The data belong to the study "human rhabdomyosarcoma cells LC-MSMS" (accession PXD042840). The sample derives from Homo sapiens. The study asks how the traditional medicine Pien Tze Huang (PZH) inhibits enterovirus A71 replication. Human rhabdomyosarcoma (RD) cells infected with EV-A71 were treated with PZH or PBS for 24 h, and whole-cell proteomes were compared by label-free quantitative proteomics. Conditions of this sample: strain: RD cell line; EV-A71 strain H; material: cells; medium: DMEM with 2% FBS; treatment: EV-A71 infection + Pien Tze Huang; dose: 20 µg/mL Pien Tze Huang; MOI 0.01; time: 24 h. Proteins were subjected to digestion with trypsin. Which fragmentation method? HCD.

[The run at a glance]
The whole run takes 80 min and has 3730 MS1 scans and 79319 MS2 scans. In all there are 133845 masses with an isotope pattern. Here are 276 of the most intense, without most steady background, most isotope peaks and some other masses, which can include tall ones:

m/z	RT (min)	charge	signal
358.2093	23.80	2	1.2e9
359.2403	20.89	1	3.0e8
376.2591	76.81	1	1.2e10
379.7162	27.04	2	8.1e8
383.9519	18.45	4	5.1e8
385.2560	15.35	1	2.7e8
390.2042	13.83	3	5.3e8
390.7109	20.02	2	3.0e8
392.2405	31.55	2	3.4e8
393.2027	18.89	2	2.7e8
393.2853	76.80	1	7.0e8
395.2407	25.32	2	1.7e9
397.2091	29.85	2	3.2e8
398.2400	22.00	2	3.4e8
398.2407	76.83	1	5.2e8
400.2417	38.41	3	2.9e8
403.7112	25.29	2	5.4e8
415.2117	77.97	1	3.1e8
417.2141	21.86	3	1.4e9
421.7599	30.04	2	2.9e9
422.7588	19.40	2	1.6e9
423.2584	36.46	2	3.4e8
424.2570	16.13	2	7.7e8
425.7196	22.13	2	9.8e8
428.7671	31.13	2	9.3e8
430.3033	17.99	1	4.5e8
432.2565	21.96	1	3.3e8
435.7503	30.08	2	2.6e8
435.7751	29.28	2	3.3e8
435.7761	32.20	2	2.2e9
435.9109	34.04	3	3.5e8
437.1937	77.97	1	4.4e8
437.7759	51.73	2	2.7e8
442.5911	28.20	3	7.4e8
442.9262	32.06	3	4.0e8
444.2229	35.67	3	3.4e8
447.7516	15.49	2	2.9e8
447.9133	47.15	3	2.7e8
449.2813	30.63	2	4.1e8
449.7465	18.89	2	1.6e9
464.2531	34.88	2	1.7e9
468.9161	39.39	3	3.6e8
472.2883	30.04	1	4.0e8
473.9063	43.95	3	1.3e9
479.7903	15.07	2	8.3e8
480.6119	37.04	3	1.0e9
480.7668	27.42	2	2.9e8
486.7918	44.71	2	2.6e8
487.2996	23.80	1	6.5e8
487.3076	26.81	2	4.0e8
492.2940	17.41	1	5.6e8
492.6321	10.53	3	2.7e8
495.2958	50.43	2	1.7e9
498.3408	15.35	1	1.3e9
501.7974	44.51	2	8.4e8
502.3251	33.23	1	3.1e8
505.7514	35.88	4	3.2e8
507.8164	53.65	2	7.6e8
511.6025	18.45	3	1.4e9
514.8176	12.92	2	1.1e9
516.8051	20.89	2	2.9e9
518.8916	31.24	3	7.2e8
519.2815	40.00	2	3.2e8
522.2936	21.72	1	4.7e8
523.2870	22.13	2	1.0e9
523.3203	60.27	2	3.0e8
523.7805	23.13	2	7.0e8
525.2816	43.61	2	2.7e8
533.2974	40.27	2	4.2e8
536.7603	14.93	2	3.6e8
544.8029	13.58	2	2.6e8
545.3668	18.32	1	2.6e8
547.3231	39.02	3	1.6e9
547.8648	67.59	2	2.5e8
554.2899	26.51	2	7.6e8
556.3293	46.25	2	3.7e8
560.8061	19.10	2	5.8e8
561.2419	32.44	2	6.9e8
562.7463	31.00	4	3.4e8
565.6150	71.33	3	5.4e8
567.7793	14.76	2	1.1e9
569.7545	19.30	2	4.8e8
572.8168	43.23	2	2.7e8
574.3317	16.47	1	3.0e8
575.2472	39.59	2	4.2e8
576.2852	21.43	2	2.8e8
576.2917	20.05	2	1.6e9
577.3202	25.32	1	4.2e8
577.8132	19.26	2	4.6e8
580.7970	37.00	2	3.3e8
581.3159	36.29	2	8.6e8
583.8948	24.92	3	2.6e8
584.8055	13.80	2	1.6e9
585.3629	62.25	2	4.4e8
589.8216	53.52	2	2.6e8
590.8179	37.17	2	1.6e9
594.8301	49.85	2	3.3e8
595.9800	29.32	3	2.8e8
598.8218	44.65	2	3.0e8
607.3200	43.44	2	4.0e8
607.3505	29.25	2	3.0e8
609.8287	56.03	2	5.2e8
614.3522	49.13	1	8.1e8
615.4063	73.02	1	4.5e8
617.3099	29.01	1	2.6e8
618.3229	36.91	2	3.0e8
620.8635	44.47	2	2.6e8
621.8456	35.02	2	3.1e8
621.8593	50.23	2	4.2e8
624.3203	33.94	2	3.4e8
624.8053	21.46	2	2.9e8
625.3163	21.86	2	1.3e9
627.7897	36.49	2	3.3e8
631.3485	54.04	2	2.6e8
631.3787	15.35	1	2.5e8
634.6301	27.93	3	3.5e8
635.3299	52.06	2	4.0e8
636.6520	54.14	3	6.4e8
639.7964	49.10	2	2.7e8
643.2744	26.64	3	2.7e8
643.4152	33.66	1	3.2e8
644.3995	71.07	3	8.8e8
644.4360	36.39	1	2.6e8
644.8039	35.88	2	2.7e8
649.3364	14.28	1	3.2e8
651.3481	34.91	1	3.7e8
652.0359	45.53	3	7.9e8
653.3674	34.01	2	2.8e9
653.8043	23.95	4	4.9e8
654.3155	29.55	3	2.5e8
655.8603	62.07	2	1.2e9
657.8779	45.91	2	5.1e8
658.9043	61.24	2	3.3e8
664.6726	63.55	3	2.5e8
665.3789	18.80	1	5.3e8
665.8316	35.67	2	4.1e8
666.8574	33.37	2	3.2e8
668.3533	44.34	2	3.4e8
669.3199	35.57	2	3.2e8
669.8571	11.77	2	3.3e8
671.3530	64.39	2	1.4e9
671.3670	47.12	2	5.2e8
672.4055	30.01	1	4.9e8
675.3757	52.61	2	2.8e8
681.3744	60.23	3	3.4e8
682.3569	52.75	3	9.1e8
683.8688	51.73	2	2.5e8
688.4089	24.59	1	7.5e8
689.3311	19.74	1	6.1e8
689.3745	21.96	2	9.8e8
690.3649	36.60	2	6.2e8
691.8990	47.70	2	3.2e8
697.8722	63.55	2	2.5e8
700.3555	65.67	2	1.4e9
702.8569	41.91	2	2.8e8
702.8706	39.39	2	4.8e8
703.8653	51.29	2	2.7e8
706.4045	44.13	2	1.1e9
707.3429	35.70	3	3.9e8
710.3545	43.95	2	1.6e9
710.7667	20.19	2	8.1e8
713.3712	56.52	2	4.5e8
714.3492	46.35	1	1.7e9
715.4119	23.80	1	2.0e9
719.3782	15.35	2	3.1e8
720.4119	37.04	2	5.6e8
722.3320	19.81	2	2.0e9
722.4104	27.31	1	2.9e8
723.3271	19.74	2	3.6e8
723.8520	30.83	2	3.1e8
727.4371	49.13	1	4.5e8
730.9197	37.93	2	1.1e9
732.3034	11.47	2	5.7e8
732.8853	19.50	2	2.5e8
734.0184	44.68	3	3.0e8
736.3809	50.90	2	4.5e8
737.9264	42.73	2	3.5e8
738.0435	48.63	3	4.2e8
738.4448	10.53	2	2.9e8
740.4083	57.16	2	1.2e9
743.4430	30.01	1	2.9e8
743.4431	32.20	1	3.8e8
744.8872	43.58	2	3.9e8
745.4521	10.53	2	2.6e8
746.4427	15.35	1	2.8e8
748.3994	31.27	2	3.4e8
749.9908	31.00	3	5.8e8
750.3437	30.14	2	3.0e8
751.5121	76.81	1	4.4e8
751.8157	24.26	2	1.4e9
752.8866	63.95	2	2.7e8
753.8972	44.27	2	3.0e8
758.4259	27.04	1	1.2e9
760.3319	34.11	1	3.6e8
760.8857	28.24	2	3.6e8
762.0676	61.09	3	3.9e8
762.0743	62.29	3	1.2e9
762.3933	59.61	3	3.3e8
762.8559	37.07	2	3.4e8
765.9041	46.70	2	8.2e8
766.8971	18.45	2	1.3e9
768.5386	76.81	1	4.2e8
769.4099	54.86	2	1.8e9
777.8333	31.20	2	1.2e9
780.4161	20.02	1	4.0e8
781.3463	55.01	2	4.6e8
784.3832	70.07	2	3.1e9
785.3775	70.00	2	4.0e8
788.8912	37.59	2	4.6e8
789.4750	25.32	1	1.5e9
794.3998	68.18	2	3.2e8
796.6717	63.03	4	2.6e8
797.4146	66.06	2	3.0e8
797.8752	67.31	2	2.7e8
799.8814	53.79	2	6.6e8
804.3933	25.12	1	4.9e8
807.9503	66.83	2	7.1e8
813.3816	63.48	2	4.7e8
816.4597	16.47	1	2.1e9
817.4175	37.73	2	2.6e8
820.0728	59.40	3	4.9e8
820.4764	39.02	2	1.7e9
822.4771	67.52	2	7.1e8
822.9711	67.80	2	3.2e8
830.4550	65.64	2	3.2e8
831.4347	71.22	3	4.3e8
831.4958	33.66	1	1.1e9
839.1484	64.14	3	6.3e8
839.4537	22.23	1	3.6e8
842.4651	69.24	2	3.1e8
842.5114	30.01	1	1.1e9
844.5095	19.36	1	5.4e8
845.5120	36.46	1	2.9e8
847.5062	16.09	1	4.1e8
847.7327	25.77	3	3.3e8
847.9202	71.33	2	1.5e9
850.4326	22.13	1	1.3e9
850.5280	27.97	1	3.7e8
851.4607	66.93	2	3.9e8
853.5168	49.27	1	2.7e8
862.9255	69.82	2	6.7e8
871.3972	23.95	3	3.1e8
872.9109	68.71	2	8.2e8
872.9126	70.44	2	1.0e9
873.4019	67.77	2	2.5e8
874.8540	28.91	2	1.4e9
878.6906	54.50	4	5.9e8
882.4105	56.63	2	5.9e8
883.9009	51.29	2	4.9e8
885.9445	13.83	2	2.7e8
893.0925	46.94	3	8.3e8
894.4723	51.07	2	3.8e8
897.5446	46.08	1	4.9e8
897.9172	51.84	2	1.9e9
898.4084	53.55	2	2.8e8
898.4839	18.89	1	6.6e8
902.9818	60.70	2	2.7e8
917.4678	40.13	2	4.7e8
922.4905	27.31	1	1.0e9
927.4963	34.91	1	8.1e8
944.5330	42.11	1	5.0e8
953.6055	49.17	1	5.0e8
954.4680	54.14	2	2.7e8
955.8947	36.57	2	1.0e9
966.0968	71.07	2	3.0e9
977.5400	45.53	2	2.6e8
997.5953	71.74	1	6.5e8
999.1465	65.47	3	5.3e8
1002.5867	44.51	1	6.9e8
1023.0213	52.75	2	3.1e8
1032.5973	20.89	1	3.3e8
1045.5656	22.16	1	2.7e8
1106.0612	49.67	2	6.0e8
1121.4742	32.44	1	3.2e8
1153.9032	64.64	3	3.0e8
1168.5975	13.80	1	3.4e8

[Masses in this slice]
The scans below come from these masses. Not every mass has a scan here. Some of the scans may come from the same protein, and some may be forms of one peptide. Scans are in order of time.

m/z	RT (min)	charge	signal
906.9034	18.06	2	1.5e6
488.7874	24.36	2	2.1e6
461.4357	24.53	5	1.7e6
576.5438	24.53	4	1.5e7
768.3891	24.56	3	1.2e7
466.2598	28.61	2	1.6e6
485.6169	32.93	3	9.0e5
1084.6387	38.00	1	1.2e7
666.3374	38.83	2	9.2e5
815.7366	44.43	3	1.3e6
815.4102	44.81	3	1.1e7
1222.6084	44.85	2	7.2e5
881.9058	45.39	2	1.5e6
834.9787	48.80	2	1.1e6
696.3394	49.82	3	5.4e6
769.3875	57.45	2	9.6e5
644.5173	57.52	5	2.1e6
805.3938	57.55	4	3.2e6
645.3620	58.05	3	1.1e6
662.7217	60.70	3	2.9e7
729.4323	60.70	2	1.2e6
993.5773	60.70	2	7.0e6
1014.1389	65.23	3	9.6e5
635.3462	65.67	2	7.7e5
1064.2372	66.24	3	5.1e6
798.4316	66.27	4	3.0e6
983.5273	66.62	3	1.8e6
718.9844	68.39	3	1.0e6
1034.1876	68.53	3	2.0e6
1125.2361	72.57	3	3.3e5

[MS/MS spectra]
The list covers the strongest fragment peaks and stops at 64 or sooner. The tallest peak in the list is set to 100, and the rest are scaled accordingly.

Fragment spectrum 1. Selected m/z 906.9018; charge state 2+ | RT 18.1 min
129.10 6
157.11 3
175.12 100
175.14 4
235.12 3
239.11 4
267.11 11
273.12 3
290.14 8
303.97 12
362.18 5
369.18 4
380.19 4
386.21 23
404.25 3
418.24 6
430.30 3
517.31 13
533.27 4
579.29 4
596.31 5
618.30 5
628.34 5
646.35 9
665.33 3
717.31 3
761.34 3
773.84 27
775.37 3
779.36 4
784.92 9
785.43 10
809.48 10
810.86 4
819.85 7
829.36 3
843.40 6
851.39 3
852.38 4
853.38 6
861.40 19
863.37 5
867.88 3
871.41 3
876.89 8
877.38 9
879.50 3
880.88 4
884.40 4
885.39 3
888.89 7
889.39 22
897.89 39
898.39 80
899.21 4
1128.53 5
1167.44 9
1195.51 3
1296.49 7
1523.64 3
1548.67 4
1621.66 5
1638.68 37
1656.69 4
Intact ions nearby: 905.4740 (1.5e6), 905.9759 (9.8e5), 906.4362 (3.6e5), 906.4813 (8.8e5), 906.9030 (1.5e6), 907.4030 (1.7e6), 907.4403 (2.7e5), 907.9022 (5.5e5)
Peptide matches:
#1 HELQANC[Carbamidomethyl]YEEVKDR, carrying a sodium ion in place of a proton (+21.982 Da) at an undetermined site - 0.90
Assignments: 175.12 [y1]; 290.14 [y2]; 418.24 [y3]; 517.31 [y4]; 646.35 [y5]; 717.31 [y11(2+)]; 773.84 [y12(2+)]; 267.11 [b2]; 380.19 [b3]; 579.29 [b5]; 1167.44 [b9]; 1296.49 [b10]; 1523.64 [b12]; 1638.68 [b13]; 819.85 [b13(2+)]; 157.11 [y1-18]; 273.12 [y2-17]; 628.34 [y5-18]; 779.36 [y6-18]; 829.36 [y13-18(2+)]; 362.18 [b3-18]; 1621.66 [b13-17]; 239.11 [a2]; 897.89 [precursor-18(2+)]; 898.39 [precursor-17(2+)]

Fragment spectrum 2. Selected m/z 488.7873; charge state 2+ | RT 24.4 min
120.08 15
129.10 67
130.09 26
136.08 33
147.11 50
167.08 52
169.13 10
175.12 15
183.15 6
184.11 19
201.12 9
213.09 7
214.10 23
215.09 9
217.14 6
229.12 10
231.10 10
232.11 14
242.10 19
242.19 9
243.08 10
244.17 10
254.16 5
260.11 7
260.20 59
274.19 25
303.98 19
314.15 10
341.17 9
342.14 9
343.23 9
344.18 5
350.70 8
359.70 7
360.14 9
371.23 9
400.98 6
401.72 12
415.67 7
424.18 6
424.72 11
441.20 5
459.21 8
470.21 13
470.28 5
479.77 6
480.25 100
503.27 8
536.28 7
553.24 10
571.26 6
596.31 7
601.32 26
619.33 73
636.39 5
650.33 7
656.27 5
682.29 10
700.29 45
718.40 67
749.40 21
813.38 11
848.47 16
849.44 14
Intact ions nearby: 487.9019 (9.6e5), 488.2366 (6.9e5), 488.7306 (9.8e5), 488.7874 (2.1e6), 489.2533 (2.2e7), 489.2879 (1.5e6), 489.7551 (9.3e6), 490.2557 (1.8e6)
Peptide matches:
#1 KVVFC[Carbamidomethyl]PVK - 0.90
Assignments: 147.11 [y1]; 343.23 [y3]; 503.27 [y4]; 650.33 [y5]; 749.40 [y6]; 848.47 [y7]; 129.10 [y1-18]; 130.09 [y1-17]; 120.08 [Imm-F]

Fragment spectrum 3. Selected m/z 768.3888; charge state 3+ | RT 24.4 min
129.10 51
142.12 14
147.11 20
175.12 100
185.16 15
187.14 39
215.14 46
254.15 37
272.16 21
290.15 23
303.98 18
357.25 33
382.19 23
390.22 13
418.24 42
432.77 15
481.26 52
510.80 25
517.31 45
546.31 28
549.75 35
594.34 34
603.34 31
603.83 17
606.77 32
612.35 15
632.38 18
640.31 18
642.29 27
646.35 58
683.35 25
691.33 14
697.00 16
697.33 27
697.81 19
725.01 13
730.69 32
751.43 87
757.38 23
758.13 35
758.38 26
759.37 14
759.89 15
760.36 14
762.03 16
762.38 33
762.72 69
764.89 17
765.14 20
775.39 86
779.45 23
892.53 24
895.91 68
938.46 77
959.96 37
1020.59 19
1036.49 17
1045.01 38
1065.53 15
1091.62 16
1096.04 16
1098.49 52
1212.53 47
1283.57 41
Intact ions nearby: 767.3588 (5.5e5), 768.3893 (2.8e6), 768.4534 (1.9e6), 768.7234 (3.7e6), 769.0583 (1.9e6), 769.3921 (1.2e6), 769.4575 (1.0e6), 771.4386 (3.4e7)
Against scan 1, this peptide measures about 490.36 Da heavier. Shared peaks include that scan's y1, y2, y3, y4 and y5.
Peptide matches:
#1 LTGIKHELQANC[Carbamidomethyl]YEEVKDR - 0.99
Assignments: 175.12 [y1]; 290.15 [y2]; 418.24 [y3]; 517.31 [y4]; 646.35 [y5]; 775.39 [y6]; 938.46 [y7]; 1098.49 [y8]; 549.75 [y8(2+)]; 1212.53 [y9]; 606.77 [y9(2+)]; 1283.57 [y10]; 642.29 [y10(2+)]; 895.91 [y14(2+)]; 959.96 [y15(2+)]; 1045.01 [y17(2+)]; 730.69 [y18(3+)]; 215.14 [b2]; 272.16 [b3]; 779.45 [b7]; 390.22 [b7(2+)]; 892.53 [b8]; 1020.59 [b9]; 510.80 [b9(2+)]; 1091.62 [b10]; 546.31 [b10(2+)]; 603.34 [b11(2+)]; 683.35 [b12(2+)]; 764.89 [b13(2+)]; 757.38 [y6-18]; 758.38 [y6-17]; 697.81 [y11-17(2+)]; 1036.49 [y17-17(2+)]; 254.15 [b3-18]; 632.38 [b6-18]; 187.14 [a2]; 762.38 [precursor-18(3+)]; 762.72 [precursor-17(3+)]

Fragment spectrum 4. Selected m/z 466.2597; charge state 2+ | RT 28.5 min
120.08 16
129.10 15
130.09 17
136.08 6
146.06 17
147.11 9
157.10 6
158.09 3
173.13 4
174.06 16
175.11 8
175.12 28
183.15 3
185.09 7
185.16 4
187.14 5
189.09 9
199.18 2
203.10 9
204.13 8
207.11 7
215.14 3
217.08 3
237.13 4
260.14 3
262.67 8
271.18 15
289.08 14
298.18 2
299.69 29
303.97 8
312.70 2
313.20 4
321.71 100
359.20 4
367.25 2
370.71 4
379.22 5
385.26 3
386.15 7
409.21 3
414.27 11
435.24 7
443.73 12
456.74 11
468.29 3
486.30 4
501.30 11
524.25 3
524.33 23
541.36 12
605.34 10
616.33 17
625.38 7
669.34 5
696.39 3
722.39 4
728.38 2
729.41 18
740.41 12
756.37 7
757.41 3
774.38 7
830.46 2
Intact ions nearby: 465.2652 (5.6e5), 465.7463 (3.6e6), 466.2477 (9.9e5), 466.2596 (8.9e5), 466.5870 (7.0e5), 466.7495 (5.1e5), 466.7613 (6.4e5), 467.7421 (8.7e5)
Peptide matches:
#1 TTLDSPLGK - 0.99
Assignments: 147.11 [y1]; 204.13 [y2]; 414.27 [y4]; 501.30 [y5]; 616.33 [y6]; 729.41 [y7]; 830.46 [y8]; 203.10 [b2]; 728.38 [b7]; 129.10 [y1-18]; 130.09 [y1-17]; 185.09 [b2-18]; 298.18 [b3-18]; 175.11 [a2]

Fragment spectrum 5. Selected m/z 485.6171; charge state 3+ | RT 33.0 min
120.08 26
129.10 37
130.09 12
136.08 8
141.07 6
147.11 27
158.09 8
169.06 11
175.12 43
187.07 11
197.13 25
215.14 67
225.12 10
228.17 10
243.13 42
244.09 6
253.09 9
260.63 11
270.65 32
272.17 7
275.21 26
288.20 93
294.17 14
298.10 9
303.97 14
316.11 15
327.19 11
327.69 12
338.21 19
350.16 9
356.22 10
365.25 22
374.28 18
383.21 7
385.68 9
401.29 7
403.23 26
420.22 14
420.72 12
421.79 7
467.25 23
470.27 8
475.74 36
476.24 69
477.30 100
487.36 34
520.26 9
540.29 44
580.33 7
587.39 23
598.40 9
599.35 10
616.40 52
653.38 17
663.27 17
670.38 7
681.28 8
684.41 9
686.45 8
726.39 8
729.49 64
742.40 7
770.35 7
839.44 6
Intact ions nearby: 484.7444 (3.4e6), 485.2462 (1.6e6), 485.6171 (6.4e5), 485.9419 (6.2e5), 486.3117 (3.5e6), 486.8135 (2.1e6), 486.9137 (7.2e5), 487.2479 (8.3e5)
Peptide matches: unknown

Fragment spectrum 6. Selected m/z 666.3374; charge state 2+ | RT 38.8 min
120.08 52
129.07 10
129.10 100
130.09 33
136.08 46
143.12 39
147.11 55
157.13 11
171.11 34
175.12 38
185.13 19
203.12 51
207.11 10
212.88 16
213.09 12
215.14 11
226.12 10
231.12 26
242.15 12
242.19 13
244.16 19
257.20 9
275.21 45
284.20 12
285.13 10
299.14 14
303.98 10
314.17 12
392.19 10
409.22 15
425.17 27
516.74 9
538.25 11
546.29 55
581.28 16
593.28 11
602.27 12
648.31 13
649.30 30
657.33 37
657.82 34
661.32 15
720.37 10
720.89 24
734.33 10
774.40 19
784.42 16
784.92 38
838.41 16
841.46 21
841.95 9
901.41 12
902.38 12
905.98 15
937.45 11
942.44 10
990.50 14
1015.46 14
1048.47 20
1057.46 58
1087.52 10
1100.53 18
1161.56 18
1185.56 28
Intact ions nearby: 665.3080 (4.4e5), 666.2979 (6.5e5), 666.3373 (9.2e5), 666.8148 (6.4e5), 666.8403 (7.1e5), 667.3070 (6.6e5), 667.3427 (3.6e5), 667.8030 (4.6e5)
Peptide matches:
#1 AVLFC[Carbamidomethyl]LSEDKK, carrying a sodium ion in place of a proton (+21.982 Da) at an undetermined site - 0.90
Assignments: 147.11 [y1]; 275.21 [y2]; 901.41 [y7]; 1048.47 [y8]; 1161.56 [y9]; 581.28 [y9(2+)]; 171.11 [b2]; 284.20 [b3]; 942.44 [b8]; 1057.46 [b9]; 1185.56 [b10]; 593.28 [b10(2+)]; 129.10 [y1-18]; 130.09 [y1-17]; 257.20 [y2-18]; 143.12 [a2]; 657.33 [precursor-18(2+)]; 657.82 [precursor-17(2+)]; 120.08 [Imm-F]

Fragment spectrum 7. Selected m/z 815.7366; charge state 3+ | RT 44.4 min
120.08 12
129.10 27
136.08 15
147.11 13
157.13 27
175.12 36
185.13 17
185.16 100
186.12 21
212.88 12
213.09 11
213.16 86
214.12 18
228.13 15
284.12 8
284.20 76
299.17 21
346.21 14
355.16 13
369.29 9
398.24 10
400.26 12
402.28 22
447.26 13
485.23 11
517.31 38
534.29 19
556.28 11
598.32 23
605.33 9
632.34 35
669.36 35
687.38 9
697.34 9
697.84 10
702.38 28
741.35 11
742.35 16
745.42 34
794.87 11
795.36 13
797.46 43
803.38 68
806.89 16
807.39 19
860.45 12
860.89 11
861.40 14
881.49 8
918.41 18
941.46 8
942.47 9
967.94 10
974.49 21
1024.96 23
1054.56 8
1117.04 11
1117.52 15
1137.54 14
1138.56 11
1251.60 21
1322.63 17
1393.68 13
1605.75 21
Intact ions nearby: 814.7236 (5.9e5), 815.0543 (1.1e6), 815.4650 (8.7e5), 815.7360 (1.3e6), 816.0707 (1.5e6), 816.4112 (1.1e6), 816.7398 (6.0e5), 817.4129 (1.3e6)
Peptide matches:
#1 VIAINVDDPDAANYNDIN[Deamidated]DVKR - 0.99
Assignments: 175.12 [y1]; 402.28 [y3]; 517.31 [y4]; 632.34 [y5]; 745.42 [y6]; 860.45 [y7]; 974.49 [y8]; 1137.54 [y9]; 1251.60 [y10]; 1322.63 [y11]; 1393.68 [y12]; 697.34 [y12(2+)]; 1605.75 [y14]; 803.38 [y14(2+)]; 860.89 [y15(2+)]; 918.41 [y16(2+)]; 967.94 [y17(2+)]; 1024.96 [y18(2+)]; 213.16 [b2]; 284.20 [b3]; 794.87 [y14-17(2+)]; 185.16 [a2]; 157.13 [int IA-28]; 185.13 [int IA]; 186.12 [int NV-28]; 213.09 [int DP]; 214.12 [int NV]; 228.13 [int IN]; 284.12 [int PDA]; 299.17 [int AIN]; 355.16 [int PDAA]; 398.24 [int AINV]; 136.08 [Imm-Y]; 697.84 [y12(2+) 13C]; 795.36 [y14-17(2+) 13C]

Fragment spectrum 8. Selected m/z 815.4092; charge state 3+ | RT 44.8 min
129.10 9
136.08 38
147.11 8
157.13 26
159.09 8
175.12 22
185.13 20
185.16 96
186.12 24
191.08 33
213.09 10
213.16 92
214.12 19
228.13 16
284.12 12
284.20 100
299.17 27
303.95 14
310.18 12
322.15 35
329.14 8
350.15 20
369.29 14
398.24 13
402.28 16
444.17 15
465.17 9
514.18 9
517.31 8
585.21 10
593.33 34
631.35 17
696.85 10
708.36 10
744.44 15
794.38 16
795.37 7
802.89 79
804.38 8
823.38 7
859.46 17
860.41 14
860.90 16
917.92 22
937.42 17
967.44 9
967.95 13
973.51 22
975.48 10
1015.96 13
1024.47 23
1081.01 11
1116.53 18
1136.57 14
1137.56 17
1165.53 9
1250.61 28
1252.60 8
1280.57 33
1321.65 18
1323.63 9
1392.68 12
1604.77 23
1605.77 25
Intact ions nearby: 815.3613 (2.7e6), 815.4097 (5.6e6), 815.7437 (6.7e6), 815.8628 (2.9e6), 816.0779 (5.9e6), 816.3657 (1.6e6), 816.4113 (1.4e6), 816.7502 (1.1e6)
Against scan 7, this peptide measures about 0.98 Da lighter. Shared peaks include scan 7's b2, b3, y1, y3 and y4. Moved by the same mass: scan 7's y5 to 631.35, y6 to 744.44, y7 to 859.46, y8 to 973.51, y9 to 1136.57.
Peptide matches:
#1 VIAINVDDPDAANYNDINDVKR - 0.99
Assignments: 175.12 [y1]; 402.28 [y3]; 517.31 [y4]; 631.35 [y5]; 744.44 [y6]; 859.46 [y7]; 973.51 [y8]; 1136.57 [y9]; 1250.61 [y10]; 1321.65 [y11]; 1392.68 [y12]; 696.85 [y12(2+)]; 1604.77 [y14]; 802.89 [y14(2+)]; 860.41 [y15(2+)]; 917.92 [y16(2+)]; 967.44 [y17(2+)]; 1024.47 [y18(2+)]; 1081.01 [y19(2+)]; 1116.53 [y20(2+)]; 213.16 [b2]; 284.20 [b3]; 794.38 [y14-17(2+)]; 1015.96 [y18-17(2+)]; 185.16 [a2]; 157.13 [int IA-28]; 185.13 [int IA]; 186.12 [int NV-28]; 213.09 [int DP]; 214.12 [int NV]; 228.13 [int IN]; 284.12 [int PDA]; 299.17 [int AIN]; 329.14 [int NVD]; 398.24 [int AINV]; 444.17 [int NVDD]; 136.08 [Imm-Y]; 967.95 [y17(2+) 13C]; 1605.77 [y14 13C]

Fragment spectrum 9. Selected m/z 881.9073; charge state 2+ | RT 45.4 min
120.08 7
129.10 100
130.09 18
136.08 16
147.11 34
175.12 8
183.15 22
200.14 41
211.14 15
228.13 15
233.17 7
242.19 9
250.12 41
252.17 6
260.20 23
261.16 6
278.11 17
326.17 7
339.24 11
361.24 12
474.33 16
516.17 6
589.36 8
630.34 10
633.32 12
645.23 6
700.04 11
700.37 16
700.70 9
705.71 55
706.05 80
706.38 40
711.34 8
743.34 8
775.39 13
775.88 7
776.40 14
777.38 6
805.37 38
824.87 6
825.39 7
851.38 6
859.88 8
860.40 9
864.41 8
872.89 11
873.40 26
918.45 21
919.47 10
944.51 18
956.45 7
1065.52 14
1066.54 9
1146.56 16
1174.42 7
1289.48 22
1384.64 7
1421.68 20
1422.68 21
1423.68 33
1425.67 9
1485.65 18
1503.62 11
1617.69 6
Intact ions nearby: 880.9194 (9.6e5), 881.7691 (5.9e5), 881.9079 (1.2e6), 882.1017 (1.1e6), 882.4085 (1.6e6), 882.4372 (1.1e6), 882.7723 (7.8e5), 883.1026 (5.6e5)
Peptide matches:
#1 NYTDEAIETDDLTIK + a sodium ion in place of a proton (+21.982 Da) (site open) - 0.90
Assignments: 147.11 [y1]; 260.20 [y2]; 361.24 [y3]; 474.33 [y4]; 589.36 [y5]; 956.45 [y8]; 1384.64 [y12]; 743.34 [y13(2+)]; 824.87 [y14(2+)]; 278.11 [b2]; 1289.48 [b11]; 1503.62 [b13]; 129.10 [y1-18]; 130.09 [y1-17]; 242.19 [y2-18]; 250.12 [a2]; 872.89 [precursor-18(2+)]; 873.40 [precursor-17(2+)]; 136.08 [Imm-Y]

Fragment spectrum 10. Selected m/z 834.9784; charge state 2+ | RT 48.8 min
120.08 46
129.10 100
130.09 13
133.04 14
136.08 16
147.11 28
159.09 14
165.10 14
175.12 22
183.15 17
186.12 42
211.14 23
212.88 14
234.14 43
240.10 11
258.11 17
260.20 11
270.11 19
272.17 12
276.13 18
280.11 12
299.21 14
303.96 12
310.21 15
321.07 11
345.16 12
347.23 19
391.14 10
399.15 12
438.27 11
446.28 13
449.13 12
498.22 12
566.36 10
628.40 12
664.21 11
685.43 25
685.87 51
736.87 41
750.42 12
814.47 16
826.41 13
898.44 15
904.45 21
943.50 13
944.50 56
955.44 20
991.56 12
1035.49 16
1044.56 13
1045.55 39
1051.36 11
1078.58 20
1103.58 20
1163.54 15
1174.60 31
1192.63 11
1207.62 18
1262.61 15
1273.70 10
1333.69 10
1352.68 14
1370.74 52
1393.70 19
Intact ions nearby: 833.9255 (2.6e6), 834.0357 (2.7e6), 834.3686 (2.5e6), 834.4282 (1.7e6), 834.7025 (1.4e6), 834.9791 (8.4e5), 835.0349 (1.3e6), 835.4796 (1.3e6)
Peptide matches:
#1 LGKPGLGGSSGLAGAWLK - 0.90
Assignments: 147.11 [y1]; 260.20 [y2]; 446.28 [y3]; 1103.58 [y12]; 1273.70 [y14]; 1370.74 [y15]; 685.87 [y15(2+)]; 299.21 [b3]; 566.36 [b6]; 129.10 [y1-18]; 130.09 [y1-17]; 750.42 [b9-17]; 1078.58 [b13-17]; 159.09 [Imm-W]

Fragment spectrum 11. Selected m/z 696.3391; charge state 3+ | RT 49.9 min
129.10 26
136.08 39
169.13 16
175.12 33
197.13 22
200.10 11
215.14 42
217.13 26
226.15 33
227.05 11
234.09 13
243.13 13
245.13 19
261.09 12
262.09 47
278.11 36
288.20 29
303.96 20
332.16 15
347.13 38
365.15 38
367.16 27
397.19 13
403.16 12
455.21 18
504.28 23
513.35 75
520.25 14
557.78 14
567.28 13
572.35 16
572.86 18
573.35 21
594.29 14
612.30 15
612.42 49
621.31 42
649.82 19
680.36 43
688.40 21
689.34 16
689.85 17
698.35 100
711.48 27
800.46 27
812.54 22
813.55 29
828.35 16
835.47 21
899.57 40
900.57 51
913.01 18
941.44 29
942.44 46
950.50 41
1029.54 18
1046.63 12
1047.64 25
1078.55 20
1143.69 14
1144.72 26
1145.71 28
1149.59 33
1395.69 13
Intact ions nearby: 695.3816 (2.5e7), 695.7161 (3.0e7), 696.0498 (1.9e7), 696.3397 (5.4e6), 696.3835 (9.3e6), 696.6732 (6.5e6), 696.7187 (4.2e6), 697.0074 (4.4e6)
Peptide matches:
#1 TTSLC[Carbamidomethyl]AGPSASKNEYEKSR selected as M+1 - 0.50
Assignments: 175.12 [y1]; 649.82 [y11(2+)]; 1395.69 [y12]; 698.35 [y12(2+)]; 942.44 [y17(2+)]; 245.13 [y2-17]; 689.34 [y12-18(2+)]; 136.08 [Imm-Y]; 689.85 [y12-18(2+) 13C]

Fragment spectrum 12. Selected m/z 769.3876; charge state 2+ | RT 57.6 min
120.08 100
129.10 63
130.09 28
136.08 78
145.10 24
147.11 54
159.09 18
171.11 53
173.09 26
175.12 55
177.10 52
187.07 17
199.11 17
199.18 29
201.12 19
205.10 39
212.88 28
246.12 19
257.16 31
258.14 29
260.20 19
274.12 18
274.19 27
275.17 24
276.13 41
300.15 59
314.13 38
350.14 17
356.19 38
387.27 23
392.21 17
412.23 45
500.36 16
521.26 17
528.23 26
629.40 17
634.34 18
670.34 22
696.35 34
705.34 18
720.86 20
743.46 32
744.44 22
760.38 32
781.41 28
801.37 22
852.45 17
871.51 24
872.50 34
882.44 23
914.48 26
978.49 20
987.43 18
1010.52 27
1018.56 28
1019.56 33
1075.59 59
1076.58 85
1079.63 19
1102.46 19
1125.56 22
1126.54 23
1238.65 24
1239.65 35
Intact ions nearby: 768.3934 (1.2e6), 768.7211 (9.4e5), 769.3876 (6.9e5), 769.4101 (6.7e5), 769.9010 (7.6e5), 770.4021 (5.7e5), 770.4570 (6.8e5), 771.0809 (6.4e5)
Peptide matches:
#1 PTDVDKWFHHQK - 0.99
Assignments: 147.11 [y1]; 275.17 [y2]; 412.23 [y3]; 696.35 [y5]; 882.44 [y6]; 1010.52 [y7]; 1125.56 [y8]; 670.34 [y10(2+)]; 720.86 [y11(2+)]; 199.11 [b2]; 314.13 [b3]; 528.23 [b5]; 1126.54 [b9]; 129.10 [y1-18]; 130.09 [y1-17]; 257.16 [y2-18]; 258.14 [y2-17]; 171.11 [a2]; 760.38 [precursor-18(2+)]; 120.08 [Imm-F]; 159.09 [Imm-W]

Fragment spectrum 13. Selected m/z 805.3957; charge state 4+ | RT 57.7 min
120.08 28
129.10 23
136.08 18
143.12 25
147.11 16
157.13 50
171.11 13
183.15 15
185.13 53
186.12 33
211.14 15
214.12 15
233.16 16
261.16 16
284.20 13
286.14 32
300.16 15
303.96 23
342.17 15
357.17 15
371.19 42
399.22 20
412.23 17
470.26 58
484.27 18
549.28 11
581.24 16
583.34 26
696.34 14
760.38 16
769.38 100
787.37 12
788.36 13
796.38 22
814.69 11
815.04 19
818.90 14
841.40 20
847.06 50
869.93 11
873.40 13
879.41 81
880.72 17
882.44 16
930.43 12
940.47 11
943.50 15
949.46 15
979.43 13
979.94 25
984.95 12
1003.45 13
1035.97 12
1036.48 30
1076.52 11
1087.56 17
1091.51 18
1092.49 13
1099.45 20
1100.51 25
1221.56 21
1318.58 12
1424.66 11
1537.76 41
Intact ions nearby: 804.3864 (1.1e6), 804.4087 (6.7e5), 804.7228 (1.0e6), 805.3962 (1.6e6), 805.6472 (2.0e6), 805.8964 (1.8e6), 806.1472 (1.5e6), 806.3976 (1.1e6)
Compared with scan 12, the neutral mass is about 1680.79 Da heavier. The peaks in common include scan 12's y1, y3 and y6.
Peptide matches:
#1 AIVDALPPPC[Carbamidomethyl]ESAC[Carbamidomethyl]TVPTDVDKWFHHQK - 0.99
Assignments: 147.11 [y1]; 412.23 [y3]; 549.28 [y4]; 882.44 [y6]; 1537.76 [y12]; 769.38 [y12(2+)]; 818.90 [y13(2+)]; 949.46 [y15(2+)]; 1221.56 [y20(2+)]; 814.69 [y20(3+)]; 847.06 [y21(3+)]; 1318.58 [y22(2+)]; 879.41 [y22(3+)]; 185.13 [b2]; 284.20 [b3]; 399.22 [b4]; 470.26 [b5]; 583.34 [b6]; 129.10 [y1-18]; 760.38 [y12-18(2+)]; 157.13 [a2]; 183.15 [int LP-28]; 211.14 [int LP]; 286.14 [int VDA]; 300.16 [int DAL]; 581.24 [int PPPC[Carbamidomethyl]E]; 120.08 [Imm-F]

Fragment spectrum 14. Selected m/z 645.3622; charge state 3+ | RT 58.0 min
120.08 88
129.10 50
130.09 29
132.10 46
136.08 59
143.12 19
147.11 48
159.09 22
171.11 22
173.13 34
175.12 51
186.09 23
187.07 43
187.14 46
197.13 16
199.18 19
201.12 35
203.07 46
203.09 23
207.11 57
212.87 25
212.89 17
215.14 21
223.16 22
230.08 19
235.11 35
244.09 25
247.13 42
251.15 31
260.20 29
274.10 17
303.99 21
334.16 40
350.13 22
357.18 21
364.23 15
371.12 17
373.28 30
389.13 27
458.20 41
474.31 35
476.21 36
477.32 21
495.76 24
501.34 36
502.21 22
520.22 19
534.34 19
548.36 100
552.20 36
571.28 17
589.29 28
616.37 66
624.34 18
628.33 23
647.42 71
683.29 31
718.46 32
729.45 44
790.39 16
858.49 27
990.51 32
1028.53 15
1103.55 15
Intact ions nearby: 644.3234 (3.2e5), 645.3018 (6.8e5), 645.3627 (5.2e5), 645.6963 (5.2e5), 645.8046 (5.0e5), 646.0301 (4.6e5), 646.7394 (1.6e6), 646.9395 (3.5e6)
Peptide matches:
#1 HILLAVANDEELN[Deamidated]QLLK - 0.98
Assignments: 147.11 [y1]; 260.20 [y2]; 373.28 [y3]; 187.14 [y3(2+)]; 501.34 [y4]; 616.37 [y5]; 729.45 [y6]; 858.49 [y7]; 251.15 [b2]; 364.23 [b3]; 477.32 [b4]; 548.36 [b5]; 647.42 [b6]; 718.46 [b7]; 129.10 [y1-18]; 130.09 [y1-17]; 223.16 [a2]; 357.18 [int LN[Deamidated]Q]

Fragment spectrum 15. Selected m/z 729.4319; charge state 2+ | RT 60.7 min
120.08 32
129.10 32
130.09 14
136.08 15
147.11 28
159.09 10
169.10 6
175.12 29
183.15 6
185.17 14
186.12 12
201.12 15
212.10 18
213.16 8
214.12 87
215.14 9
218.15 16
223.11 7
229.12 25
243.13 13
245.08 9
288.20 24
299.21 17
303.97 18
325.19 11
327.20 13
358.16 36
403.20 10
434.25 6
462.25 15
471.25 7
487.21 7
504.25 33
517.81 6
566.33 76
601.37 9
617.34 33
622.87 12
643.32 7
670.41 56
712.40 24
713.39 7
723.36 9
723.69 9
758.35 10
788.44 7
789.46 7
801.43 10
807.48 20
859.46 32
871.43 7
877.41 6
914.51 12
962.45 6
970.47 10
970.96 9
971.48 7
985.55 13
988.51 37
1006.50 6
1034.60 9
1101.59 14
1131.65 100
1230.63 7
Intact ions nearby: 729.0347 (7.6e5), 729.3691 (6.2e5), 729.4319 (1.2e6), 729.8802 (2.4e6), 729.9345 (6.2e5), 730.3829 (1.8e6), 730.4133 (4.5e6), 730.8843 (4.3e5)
Peptide matches:
#1 GGVLPNIHPELLAK - 0.99
Assignments: 147.11 [y1]; 218.15 [y2]; 670.41 [y6]; 807.48 [y7]; 1034.60 [y9]; 517.81 [y9(2+)]; 1131.65 [y10]; 566.33 [y10(2+)]; 622.87 [y11(2+)]; 214.12 [b3]; 327.20 [b4]; 788.44 [b8]; 129.10 [y1-18]; 130.09 [y1-17]; 201.12 [y2-17]; 789.46 [y7-18]; 434.25 [b9-18(2+)]; 186.12 [a3]; 299.21 [a4]; 185.17 [int VL-28]; 212.10 [int PN]; 213.16 [int VL]; 215.14 [int EL-28]; 243.13 [int EL]; 325.19 [int LPN]; 462.25 [int PNIH]

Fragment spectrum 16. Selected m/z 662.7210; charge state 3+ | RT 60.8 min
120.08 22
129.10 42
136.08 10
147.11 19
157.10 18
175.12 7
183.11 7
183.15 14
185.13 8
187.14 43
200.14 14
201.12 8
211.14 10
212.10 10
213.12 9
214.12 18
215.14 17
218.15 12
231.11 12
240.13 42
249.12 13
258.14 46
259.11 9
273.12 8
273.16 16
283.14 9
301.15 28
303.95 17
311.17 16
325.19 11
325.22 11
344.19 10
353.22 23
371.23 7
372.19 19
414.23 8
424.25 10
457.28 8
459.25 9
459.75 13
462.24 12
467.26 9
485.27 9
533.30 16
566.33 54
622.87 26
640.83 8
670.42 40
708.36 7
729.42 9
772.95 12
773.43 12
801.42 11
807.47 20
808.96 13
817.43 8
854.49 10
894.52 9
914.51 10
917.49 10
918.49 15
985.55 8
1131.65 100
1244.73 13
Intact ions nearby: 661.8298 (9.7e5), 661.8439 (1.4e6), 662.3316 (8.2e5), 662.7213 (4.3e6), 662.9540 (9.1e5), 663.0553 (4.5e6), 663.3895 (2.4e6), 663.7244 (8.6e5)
Compared with scan 15, the neutral mass is about 528.29 Da heavier. The two peak together, so the shorter may have broken off the longer in the ion source. Shared peaks include that scan's y1, y2, y6, y7, y10, y10(2+) and y11(2+).
Peptide matches:
#1 GVTIASGGVLPNIHPELLAK - 0.99
Assignments: 147.11 [y1]; 218.15 [y2]; 670.42 [y6]; 807.47 [y7]; 1131.65 [y10]; 566.33 [y10(2+)]; 1244.73 [y11]; 622.87 [y11(2+)]; 729.42 [y14(2+)]; 772.95 [y15(2+)]; 157.10 [b2]; 258.14 [b3]; 371.23 [b4]; 200.14 [y2-18]; 201.12 [y2-17]; 240.13 [b3-18]; 353.22 [b4-18]; 424.25 [b5-18]; 129.10 [a2]; 183.15 [int LP-28]; 185.13 [int IA]; 187.14 [int TI-28]; 211.14 [int LP]; 212.10 [int PN]; 214.12 [int GGV]; 215.14 [int TI]; 273.12 [int ASGG]; 301.15 [int SGGV]; 325.19 [int LPN]; 462.24 [int PNIH]

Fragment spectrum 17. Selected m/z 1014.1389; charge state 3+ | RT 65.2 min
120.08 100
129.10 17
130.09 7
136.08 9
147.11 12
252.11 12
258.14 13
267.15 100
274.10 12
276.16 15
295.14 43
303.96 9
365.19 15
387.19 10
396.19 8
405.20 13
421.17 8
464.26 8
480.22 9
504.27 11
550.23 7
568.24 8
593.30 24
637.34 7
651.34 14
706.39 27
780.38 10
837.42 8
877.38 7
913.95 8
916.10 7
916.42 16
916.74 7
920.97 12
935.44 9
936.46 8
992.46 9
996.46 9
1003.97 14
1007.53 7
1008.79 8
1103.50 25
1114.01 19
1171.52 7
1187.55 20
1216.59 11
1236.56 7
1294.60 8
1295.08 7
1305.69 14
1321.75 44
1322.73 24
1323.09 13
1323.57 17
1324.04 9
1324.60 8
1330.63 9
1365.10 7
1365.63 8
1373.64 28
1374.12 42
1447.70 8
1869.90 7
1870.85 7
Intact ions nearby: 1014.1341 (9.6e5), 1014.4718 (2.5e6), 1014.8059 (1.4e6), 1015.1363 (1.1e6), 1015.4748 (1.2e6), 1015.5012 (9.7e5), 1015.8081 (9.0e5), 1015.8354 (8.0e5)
Peptide matches:
#1 FFTGDVFGYHGYTFANLGEHEFVEEK - 0.99
Assignments: 147.11 [y1]; 276.16 [y2]; 405.20 [y3]; 504.27 [y4]; 651.34 [y5]; 780.38 [y6]; 1103.50 [y9]; 1216.59 [y10]; 1330.63 [y11]; 1869.90 [y16]; 935.44 [y16(2+)]; 1003.97 [y17(2+)]; 1114.01 [y19(2+)]; 1187.55 [y20(2+)]; 1294.60 [y22(2+)]; 1323.09 [y23(2+)]; 1373.64 [y24(2+)]; 295.14 [b2]; 396.19 [b3]; 568.24 [b5]; 1171.52 [b10]; 129.10 [y1-18]; 130.09 [y1-17]; 258.14 [y2-18]; 387.19 [y3-18]; 1365.10 [y24-17(2+)]; 550.23 [b5-18]; 1374.12 [b24-18(2+)]; 267.15 [a2]; 274.10 [int TGD]; 120.08 [Imm-F]; 136.08 [Imm-Y]

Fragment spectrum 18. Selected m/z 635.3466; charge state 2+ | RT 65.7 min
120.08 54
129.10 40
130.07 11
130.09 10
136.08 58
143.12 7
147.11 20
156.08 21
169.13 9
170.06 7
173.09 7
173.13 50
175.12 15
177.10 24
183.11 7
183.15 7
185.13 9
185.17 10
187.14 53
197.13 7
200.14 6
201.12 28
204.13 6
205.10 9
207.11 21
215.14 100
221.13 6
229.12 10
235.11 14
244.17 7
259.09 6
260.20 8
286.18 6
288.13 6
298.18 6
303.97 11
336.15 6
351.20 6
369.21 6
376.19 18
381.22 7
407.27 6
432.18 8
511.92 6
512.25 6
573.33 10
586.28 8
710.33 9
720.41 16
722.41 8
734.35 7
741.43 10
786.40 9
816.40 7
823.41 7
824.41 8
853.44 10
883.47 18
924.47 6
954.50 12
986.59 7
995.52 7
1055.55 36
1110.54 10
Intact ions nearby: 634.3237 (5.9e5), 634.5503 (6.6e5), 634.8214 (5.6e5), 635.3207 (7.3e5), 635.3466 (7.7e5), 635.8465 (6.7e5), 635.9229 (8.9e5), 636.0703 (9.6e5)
Peptide matches:
#1 TITAYFGDLIR - 0.99
Assignments: 175.12 [y1]; 573.33 [y5]; 720.41 [y6]; 883.47 [y7]; 954.50 [y8]; 1055.55 [y9]; 215.14 [b2]; 197.13 [b2-18]; 298.18 [b3-18]; 369.21 [b4-18]; 187.14 [a2]; 173.09 [int TA]; 177.10 [int FG-28]; 201.12 [int DL-28]; 205.10 [int FG]; 207.11 [int AY-28]; 229.12 [int DL]; 235.11 [int AY]; 286.18 [int ITA]; 336.15 [int TAY]; 120.08 [Imm-F]; 136.08 [Imm-Y]

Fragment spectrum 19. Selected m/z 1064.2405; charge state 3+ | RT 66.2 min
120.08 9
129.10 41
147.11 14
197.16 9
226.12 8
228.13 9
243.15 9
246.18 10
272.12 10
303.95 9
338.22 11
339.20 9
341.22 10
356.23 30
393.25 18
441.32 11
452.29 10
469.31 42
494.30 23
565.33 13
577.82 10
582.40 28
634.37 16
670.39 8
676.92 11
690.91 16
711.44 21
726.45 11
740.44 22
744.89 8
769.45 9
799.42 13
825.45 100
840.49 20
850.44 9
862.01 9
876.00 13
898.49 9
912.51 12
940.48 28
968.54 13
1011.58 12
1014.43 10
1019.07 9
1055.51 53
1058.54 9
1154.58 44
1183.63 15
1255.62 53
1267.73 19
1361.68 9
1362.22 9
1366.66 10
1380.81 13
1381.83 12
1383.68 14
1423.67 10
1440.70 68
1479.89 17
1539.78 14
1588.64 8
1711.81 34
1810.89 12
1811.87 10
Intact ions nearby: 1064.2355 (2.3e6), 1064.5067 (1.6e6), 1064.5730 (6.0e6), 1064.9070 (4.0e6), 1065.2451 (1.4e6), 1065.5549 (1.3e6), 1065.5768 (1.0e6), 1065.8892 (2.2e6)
Peptide matches:
#1 KNIILEEGKEILVGDVGQTVDDPYATFVK - 0.99
Assignments: 147.11 [y1]; 246.18 [y2]; 393.25 [y3]; 494.30 [y4]; 565.33 [y5]; 825.45 [y7]; 940.48 [y8]; 1055.51 [y9]; 1154.58 [y10]; 1255.62 [y11]; 1383.68 [y12]; 1440.70 [y13]; 1539.78 [y14]; 1711.81 [y16]; 1810.89 [y17]; 1361.68 [y25(2+)]; 243.15 [b2]; 356.23 [b3]; 469.31 [b4]; 582.40 [b5]; 711.44 [b6]; 840.49 [b7]; 577.82 [b10(2+)]; 1267.73 [b11]; 634.37 [b11(2+)]; 1380.81 [b12]; 690.91 [b12(2+)]; 1479.89 [b13]; 740.44 [b13(2+)]; 876.00 [b16(2+)]; 968.54 [b18(2+)]; 1019.07 [b19(2+)]; 1183.63 [b22(2+)]; 129.10 [y1-18]; 1366.66 [y12-17]; 1423.67 [y13-17]; 226.12 [b2-17]; 338.22 [b3-18]; 339.20 [b3-17]; 452.29 [b4-17]; 441.32 [a4]; 228.13 [int NI]; 272.12 [int VGD]; 341.22 [int NII]; 120.08 [Imm-F]

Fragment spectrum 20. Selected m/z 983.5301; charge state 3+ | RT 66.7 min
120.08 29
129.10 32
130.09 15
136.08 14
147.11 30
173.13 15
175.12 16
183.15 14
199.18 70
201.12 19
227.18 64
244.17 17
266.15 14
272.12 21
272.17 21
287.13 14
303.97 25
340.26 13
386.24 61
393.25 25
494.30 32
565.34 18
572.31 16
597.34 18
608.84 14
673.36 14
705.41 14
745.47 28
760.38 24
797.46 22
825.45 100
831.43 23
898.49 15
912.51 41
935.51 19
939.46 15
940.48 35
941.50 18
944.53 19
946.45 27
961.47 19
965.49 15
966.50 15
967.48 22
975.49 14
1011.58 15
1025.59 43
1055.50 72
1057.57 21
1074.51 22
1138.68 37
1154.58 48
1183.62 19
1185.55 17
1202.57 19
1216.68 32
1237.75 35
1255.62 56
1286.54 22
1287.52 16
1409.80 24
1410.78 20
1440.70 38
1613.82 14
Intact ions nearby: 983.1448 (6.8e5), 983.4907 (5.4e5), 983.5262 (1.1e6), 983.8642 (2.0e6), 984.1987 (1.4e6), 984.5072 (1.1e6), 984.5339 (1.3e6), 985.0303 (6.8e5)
Relative to scan 19, this peptide measures about 242.13 Da lighter. Recurring here: scan 19's y4, y5, y7, y8, y9, y10, y11 and y13. Moved by the same mass: that scan's b4 to 227.18 (b2 here), b5 to 340.26 (b3 here), b11 to 1025.59 (b9 here), b12 to 1138.68 (b10 here), b13 to 1237.75 (b11 here).
Peptide matches:
#1 IILEEGKEILVGDVGQTVDDPYATFVK - 0.99
Assignments: 147.11 [y1]; 393.25 [y3]; 494.30 [y4]; 565.34 [y5]; 825.45 [y7]; 940.48 [y8]; 1055.50 [y9]; 1154.58 [y10]; 1255.62 [y11]; 1440.70 [y13]; 227.18 [b2]; 340.26 [b3]; 912.51 [b8]; 1025.59 [b9]; 1138.68 [b10]; 1237.75 [b11]; 1409.80 [b13]; 705.41 [b13(2+)]; 129.10 [y1-18]; 130.09 [y1-17]; 1183.62 [b22-18(2+)]; 199.18 [a2]; 173.13 [int TV-28]; 201.12 [int TV]; 272.12 [int VGD]; 287.13 [int GQT]; 120.08 [Imm-F]; 136.08 [Imm-Y]

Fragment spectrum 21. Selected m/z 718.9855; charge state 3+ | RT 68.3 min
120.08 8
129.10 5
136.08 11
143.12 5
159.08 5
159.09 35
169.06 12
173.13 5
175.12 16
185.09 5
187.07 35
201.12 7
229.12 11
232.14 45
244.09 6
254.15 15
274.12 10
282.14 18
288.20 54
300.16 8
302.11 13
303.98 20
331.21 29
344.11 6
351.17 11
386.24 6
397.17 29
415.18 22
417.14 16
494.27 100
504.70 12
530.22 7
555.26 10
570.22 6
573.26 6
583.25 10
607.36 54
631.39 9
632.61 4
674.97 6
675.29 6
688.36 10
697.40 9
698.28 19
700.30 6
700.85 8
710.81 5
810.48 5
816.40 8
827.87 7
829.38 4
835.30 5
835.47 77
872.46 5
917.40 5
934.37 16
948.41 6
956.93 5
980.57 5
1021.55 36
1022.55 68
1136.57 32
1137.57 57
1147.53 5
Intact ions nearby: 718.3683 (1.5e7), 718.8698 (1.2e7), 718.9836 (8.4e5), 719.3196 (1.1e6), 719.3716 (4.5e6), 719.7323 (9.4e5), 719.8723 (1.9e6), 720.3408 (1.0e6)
Peptide matches:
#1 DQQEAALVDMVNDGVEDLR and a potassium ion in place of a proton (+37.956 Da), position not fixed by the fragments - 0.40
Assignments: 175.12 [y1]; 288.20 [y2]; 688.36 [y6]; 1147.53 [y10]; 700.30 [y12(2+)]; 827.87 [y15(2+)]; 244.09 [b2]

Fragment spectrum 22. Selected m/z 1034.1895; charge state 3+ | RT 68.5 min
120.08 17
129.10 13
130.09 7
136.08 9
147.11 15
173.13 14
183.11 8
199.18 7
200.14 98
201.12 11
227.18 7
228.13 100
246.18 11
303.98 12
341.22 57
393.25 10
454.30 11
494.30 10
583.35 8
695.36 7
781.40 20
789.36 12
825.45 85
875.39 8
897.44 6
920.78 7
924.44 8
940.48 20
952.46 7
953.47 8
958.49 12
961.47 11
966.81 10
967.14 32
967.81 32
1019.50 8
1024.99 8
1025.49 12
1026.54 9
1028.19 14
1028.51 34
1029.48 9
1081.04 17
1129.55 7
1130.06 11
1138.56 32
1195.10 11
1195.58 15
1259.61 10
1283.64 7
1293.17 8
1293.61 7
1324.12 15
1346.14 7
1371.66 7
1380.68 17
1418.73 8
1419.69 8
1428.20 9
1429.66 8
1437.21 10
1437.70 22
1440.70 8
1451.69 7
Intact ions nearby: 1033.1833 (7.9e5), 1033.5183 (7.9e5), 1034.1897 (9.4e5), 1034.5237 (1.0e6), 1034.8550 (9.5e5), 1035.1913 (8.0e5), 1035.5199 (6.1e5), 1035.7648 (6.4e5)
Relative to scan 19, the neutral mass is about 90.15 Da lighter. The peaks in common include that scan's y1, y2, y3, y4, y7, y8 and y13. Moved by the same mass, divided by the ion's charge: that scan's b22(2+) to 1138.56 (b21(2+) here).
Peptide matches:
#1 NIILEEGKEILVGDVGQTVDDPYATFVK, carrying a calcium ion in place of two protons (+37.947 Da) at an undetermined site - 0.90
Assignments: 147.11 [y1]; 246.18 [y2]; 393.25 [y3]; 494.30 [y4]; 825.45 [y7]; 940.48 [y8]; 1440.70 [y13]; 875.39 [y16(2+)]; 1195.10 [y22(2+)]; 1259.61 [y23(2+)]; 1324.12 [y24(2+)]; 1380.68 [y25(2+)]; 920.78 [y25(3+)]; 1437.21 [y26(2+)]; 228.13 [b2]; 341.22 [b3]; 454.30 [b4]; 583.35 [b5]; 1026.54 [b9]; 781.40 [b14(2+)]; 1081.04 [b20(2+)]; 1138.56 [b21(2+)]; 1428.20 [b26(2+)]; 129.10 [y1-18]; 130.09 [y1-17]; 1029.48 [y19-17(2+)]; 1371.66 [y25-18(2+)]; 695.36 [b6-17]; 1129.55 [b21-18(2+)]; 1346.14 [b25-17(2+)]; 1419.69 [b26-17(2+)]; 200.14 [a2]; 1028.19 [precursor-18(3+)]; 1028.51 [precursor-17(3+)]; 173.13 [int TV-28]; 183.11 [int TV-18]; 199.18 [int II-28]; 201.12 [int TV]; 227.18 [int II]; 120.08 [Imm-F]; 136.08 [Imm-Y]; 1130.06 [b21-18(2+) 13C]; 1437.70 [y26(2+) 13C]

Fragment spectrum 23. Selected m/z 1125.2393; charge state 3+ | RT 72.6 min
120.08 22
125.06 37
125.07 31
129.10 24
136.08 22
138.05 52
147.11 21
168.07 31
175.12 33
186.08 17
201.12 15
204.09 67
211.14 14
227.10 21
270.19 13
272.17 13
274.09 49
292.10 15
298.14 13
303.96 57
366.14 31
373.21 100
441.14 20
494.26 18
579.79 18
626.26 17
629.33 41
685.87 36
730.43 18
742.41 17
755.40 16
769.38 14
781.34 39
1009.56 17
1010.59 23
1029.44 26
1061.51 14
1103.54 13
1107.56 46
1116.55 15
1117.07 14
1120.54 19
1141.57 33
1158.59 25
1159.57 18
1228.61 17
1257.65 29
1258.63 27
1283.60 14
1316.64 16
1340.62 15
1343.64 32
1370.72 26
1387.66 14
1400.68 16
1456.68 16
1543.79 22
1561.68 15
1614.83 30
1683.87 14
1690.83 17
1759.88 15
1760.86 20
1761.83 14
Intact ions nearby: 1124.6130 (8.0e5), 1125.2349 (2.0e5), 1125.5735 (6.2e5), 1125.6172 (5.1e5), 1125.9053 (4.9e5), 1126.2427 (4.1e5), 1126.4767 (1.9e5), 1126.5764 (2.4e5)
Peptide matches:
#1 FGPC[Carbamidomethyl]ATLWASLDPVSVDTARLEHLFESRAK - 0.20
#2 TPLHVSIM[Oxidation]AGNEYVFSQLLQ[Ammonia-loss]C[Carbamidomethyl]KQLDLELK - 0.10
#3 TPLHVSIM[Oxidation]AGNEYVFSQLLQC[Carbamidomethyl]KQ[Ammonia-loss]LDLELK - 0.05
Assignments for the leading candidate: 147.11 [y1]; 494.26 [y8(2+)]; 1370.72 [y24(2+)]; 129.10 [y1-18]; 201.12 [y2-17]; 1120.54 [b21-18(2+)]; 120.08 [Imm-F]

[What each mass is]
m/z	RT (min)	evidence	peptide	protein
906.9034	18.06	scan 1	HELQANC[Carbamidomethyl]YEEVKDR plus a sodium ion in place of a proton (+21.982 Da), site not determined	CFL1
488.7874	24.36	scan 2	KVVFC[Carbamidomethyl]PVK	SAE1
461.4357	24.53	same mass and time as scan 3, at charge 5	LTGIKHELQANC[Carbamidomethyl]YEEVKDR	CFL1
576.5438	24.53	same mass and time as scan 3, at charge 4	LTGIKHELQANC[Carbamidomethyl]YEEVKDR	CFL1
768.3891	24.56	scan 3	LTGIKHELQANC[Carbamidomethyl]YEEVKDR	CFL1
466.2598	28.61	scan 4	TTLDSPLGK	MGMT
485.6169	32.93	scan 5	no label	-
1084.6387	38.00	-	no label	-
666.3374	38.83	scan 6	AVLFC[Carbamidomethyl]LSEDKK plus a sodium ion in place of a proton (+21.982 Da), site not determined	CFL1
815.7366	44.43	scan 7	VIAINVDDPDAANYNDIN[Deamidated]DVKR	PPA1
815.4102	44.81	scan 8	VIAINVDDPDAANYNDINDVKR	PPA1
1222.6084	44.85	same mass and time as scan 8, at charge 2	VIAINVDDPDAANYNDINDVKR	PPA1
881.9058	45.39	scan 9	NYTDEAIETDDLTIK with a sodium ion in place of a proton (+21.982 Da) (unlocalised)	PSMA7
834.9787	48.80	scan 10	LGKPGLGGSSGLAGAWLK	MGMT
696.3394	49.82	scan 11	TTSLC[Carbamidomethyl]AGPSASKNEYEKSR selected as M+1 (uncertain)	SLC4A1AP, if the peptide is right
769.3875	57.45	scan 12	PTDVDKWFHHQK	PPA1
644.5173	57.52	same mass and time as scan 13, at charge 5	AIVDALPPPC[Carbamidomethyl]ESAC[Carbamidomethyl]TVPTDVDKWFHHQK	PPA1
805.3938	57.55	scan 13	AIVDALPPPC[Carbamidomethyl]ESAC[Carbamidomethyl]TVPTDVDKWFHHQK	PPA1
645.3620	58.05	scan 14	HILLAVANDEELN[Deamidated]QLLK	MACROH2A1 (or a close relative)
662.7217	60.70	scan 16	GVTIASGGVLPNIHPELLAK	MACROH2A1
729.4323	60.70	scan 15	GGVLPNIHPELLAK	MACROH2A1
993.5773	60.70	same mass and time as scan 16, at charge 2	GVTIASGGVLPNIHPELLAK	MACROH2A1
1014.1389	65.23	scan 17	FFTGDVFGYHGYTFANLGEHEFVEEK	SAE1
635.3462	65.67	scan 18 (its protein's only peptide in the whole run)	TITAYFGDLIR	TGS1 (rests on one peptide)
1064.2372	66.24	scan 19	KNIILEEGKEILVGDVGQTVDDPYATFVK	CFL1
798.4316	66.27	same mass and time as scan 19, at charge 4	KNIILEEGKEILVGDVGQTVDDPYATFVK	CFL1
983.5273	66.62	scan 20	IILEEGKEILVGDVGQTVDDPYATFVK	CFL1
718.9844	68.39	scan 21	DQQEAALVDMVNDGVEDLR with a potassium ion in place of a proton (+37.956 Da) (unlocalised) (only a guess)	GSTP1, if the peptide is right
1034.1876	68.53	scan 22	NIILEEGKEILVGDVGQTVDDPYATFVK with a calcium ion in place of two protons (+37.947 Da) (unlocalised)	CFL1
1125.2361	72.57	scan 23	FGPC[Carbamidomethyl]ATLWASLDPVSVDTARLEHLFESRAK (only a guess)	-

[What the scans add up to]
- Scans 1, 3, 6, 19, 20 and 22: 6 peptides of Cofilin-1 (CFL1, P23528). These scans cover residues 35-73 and 128-146 of its 166 residues.
- Scans 2 and 17: 2 peptides of SUMO-activating enzyme subunit 1 (SAE1, Q9UBE0). These scans cover residues 153-178 and 210-217 of its 346 residues.
- Scans 4 and 10: 2 peptides of Methylated-DNA--protein-cysteine methyltransferase (MGMT, P16455). These scans cover residues 10-18 and 176-193 of its 207 residues.
- Scans 7, 8, 12 and 13: 3 peptides of Inorganic pyrophosphatase (PPA1, Q15181). These scans cover residues 156-177 and 261-288 of its 289 residues.
- Scans 14, 15 and 16: 3 peptides of Core histone macro-H2A.1 (MACROH2A1, O75367). These scans cover residues 80-116 of its 369 residues. 1 of the peptides could also come from a close relative.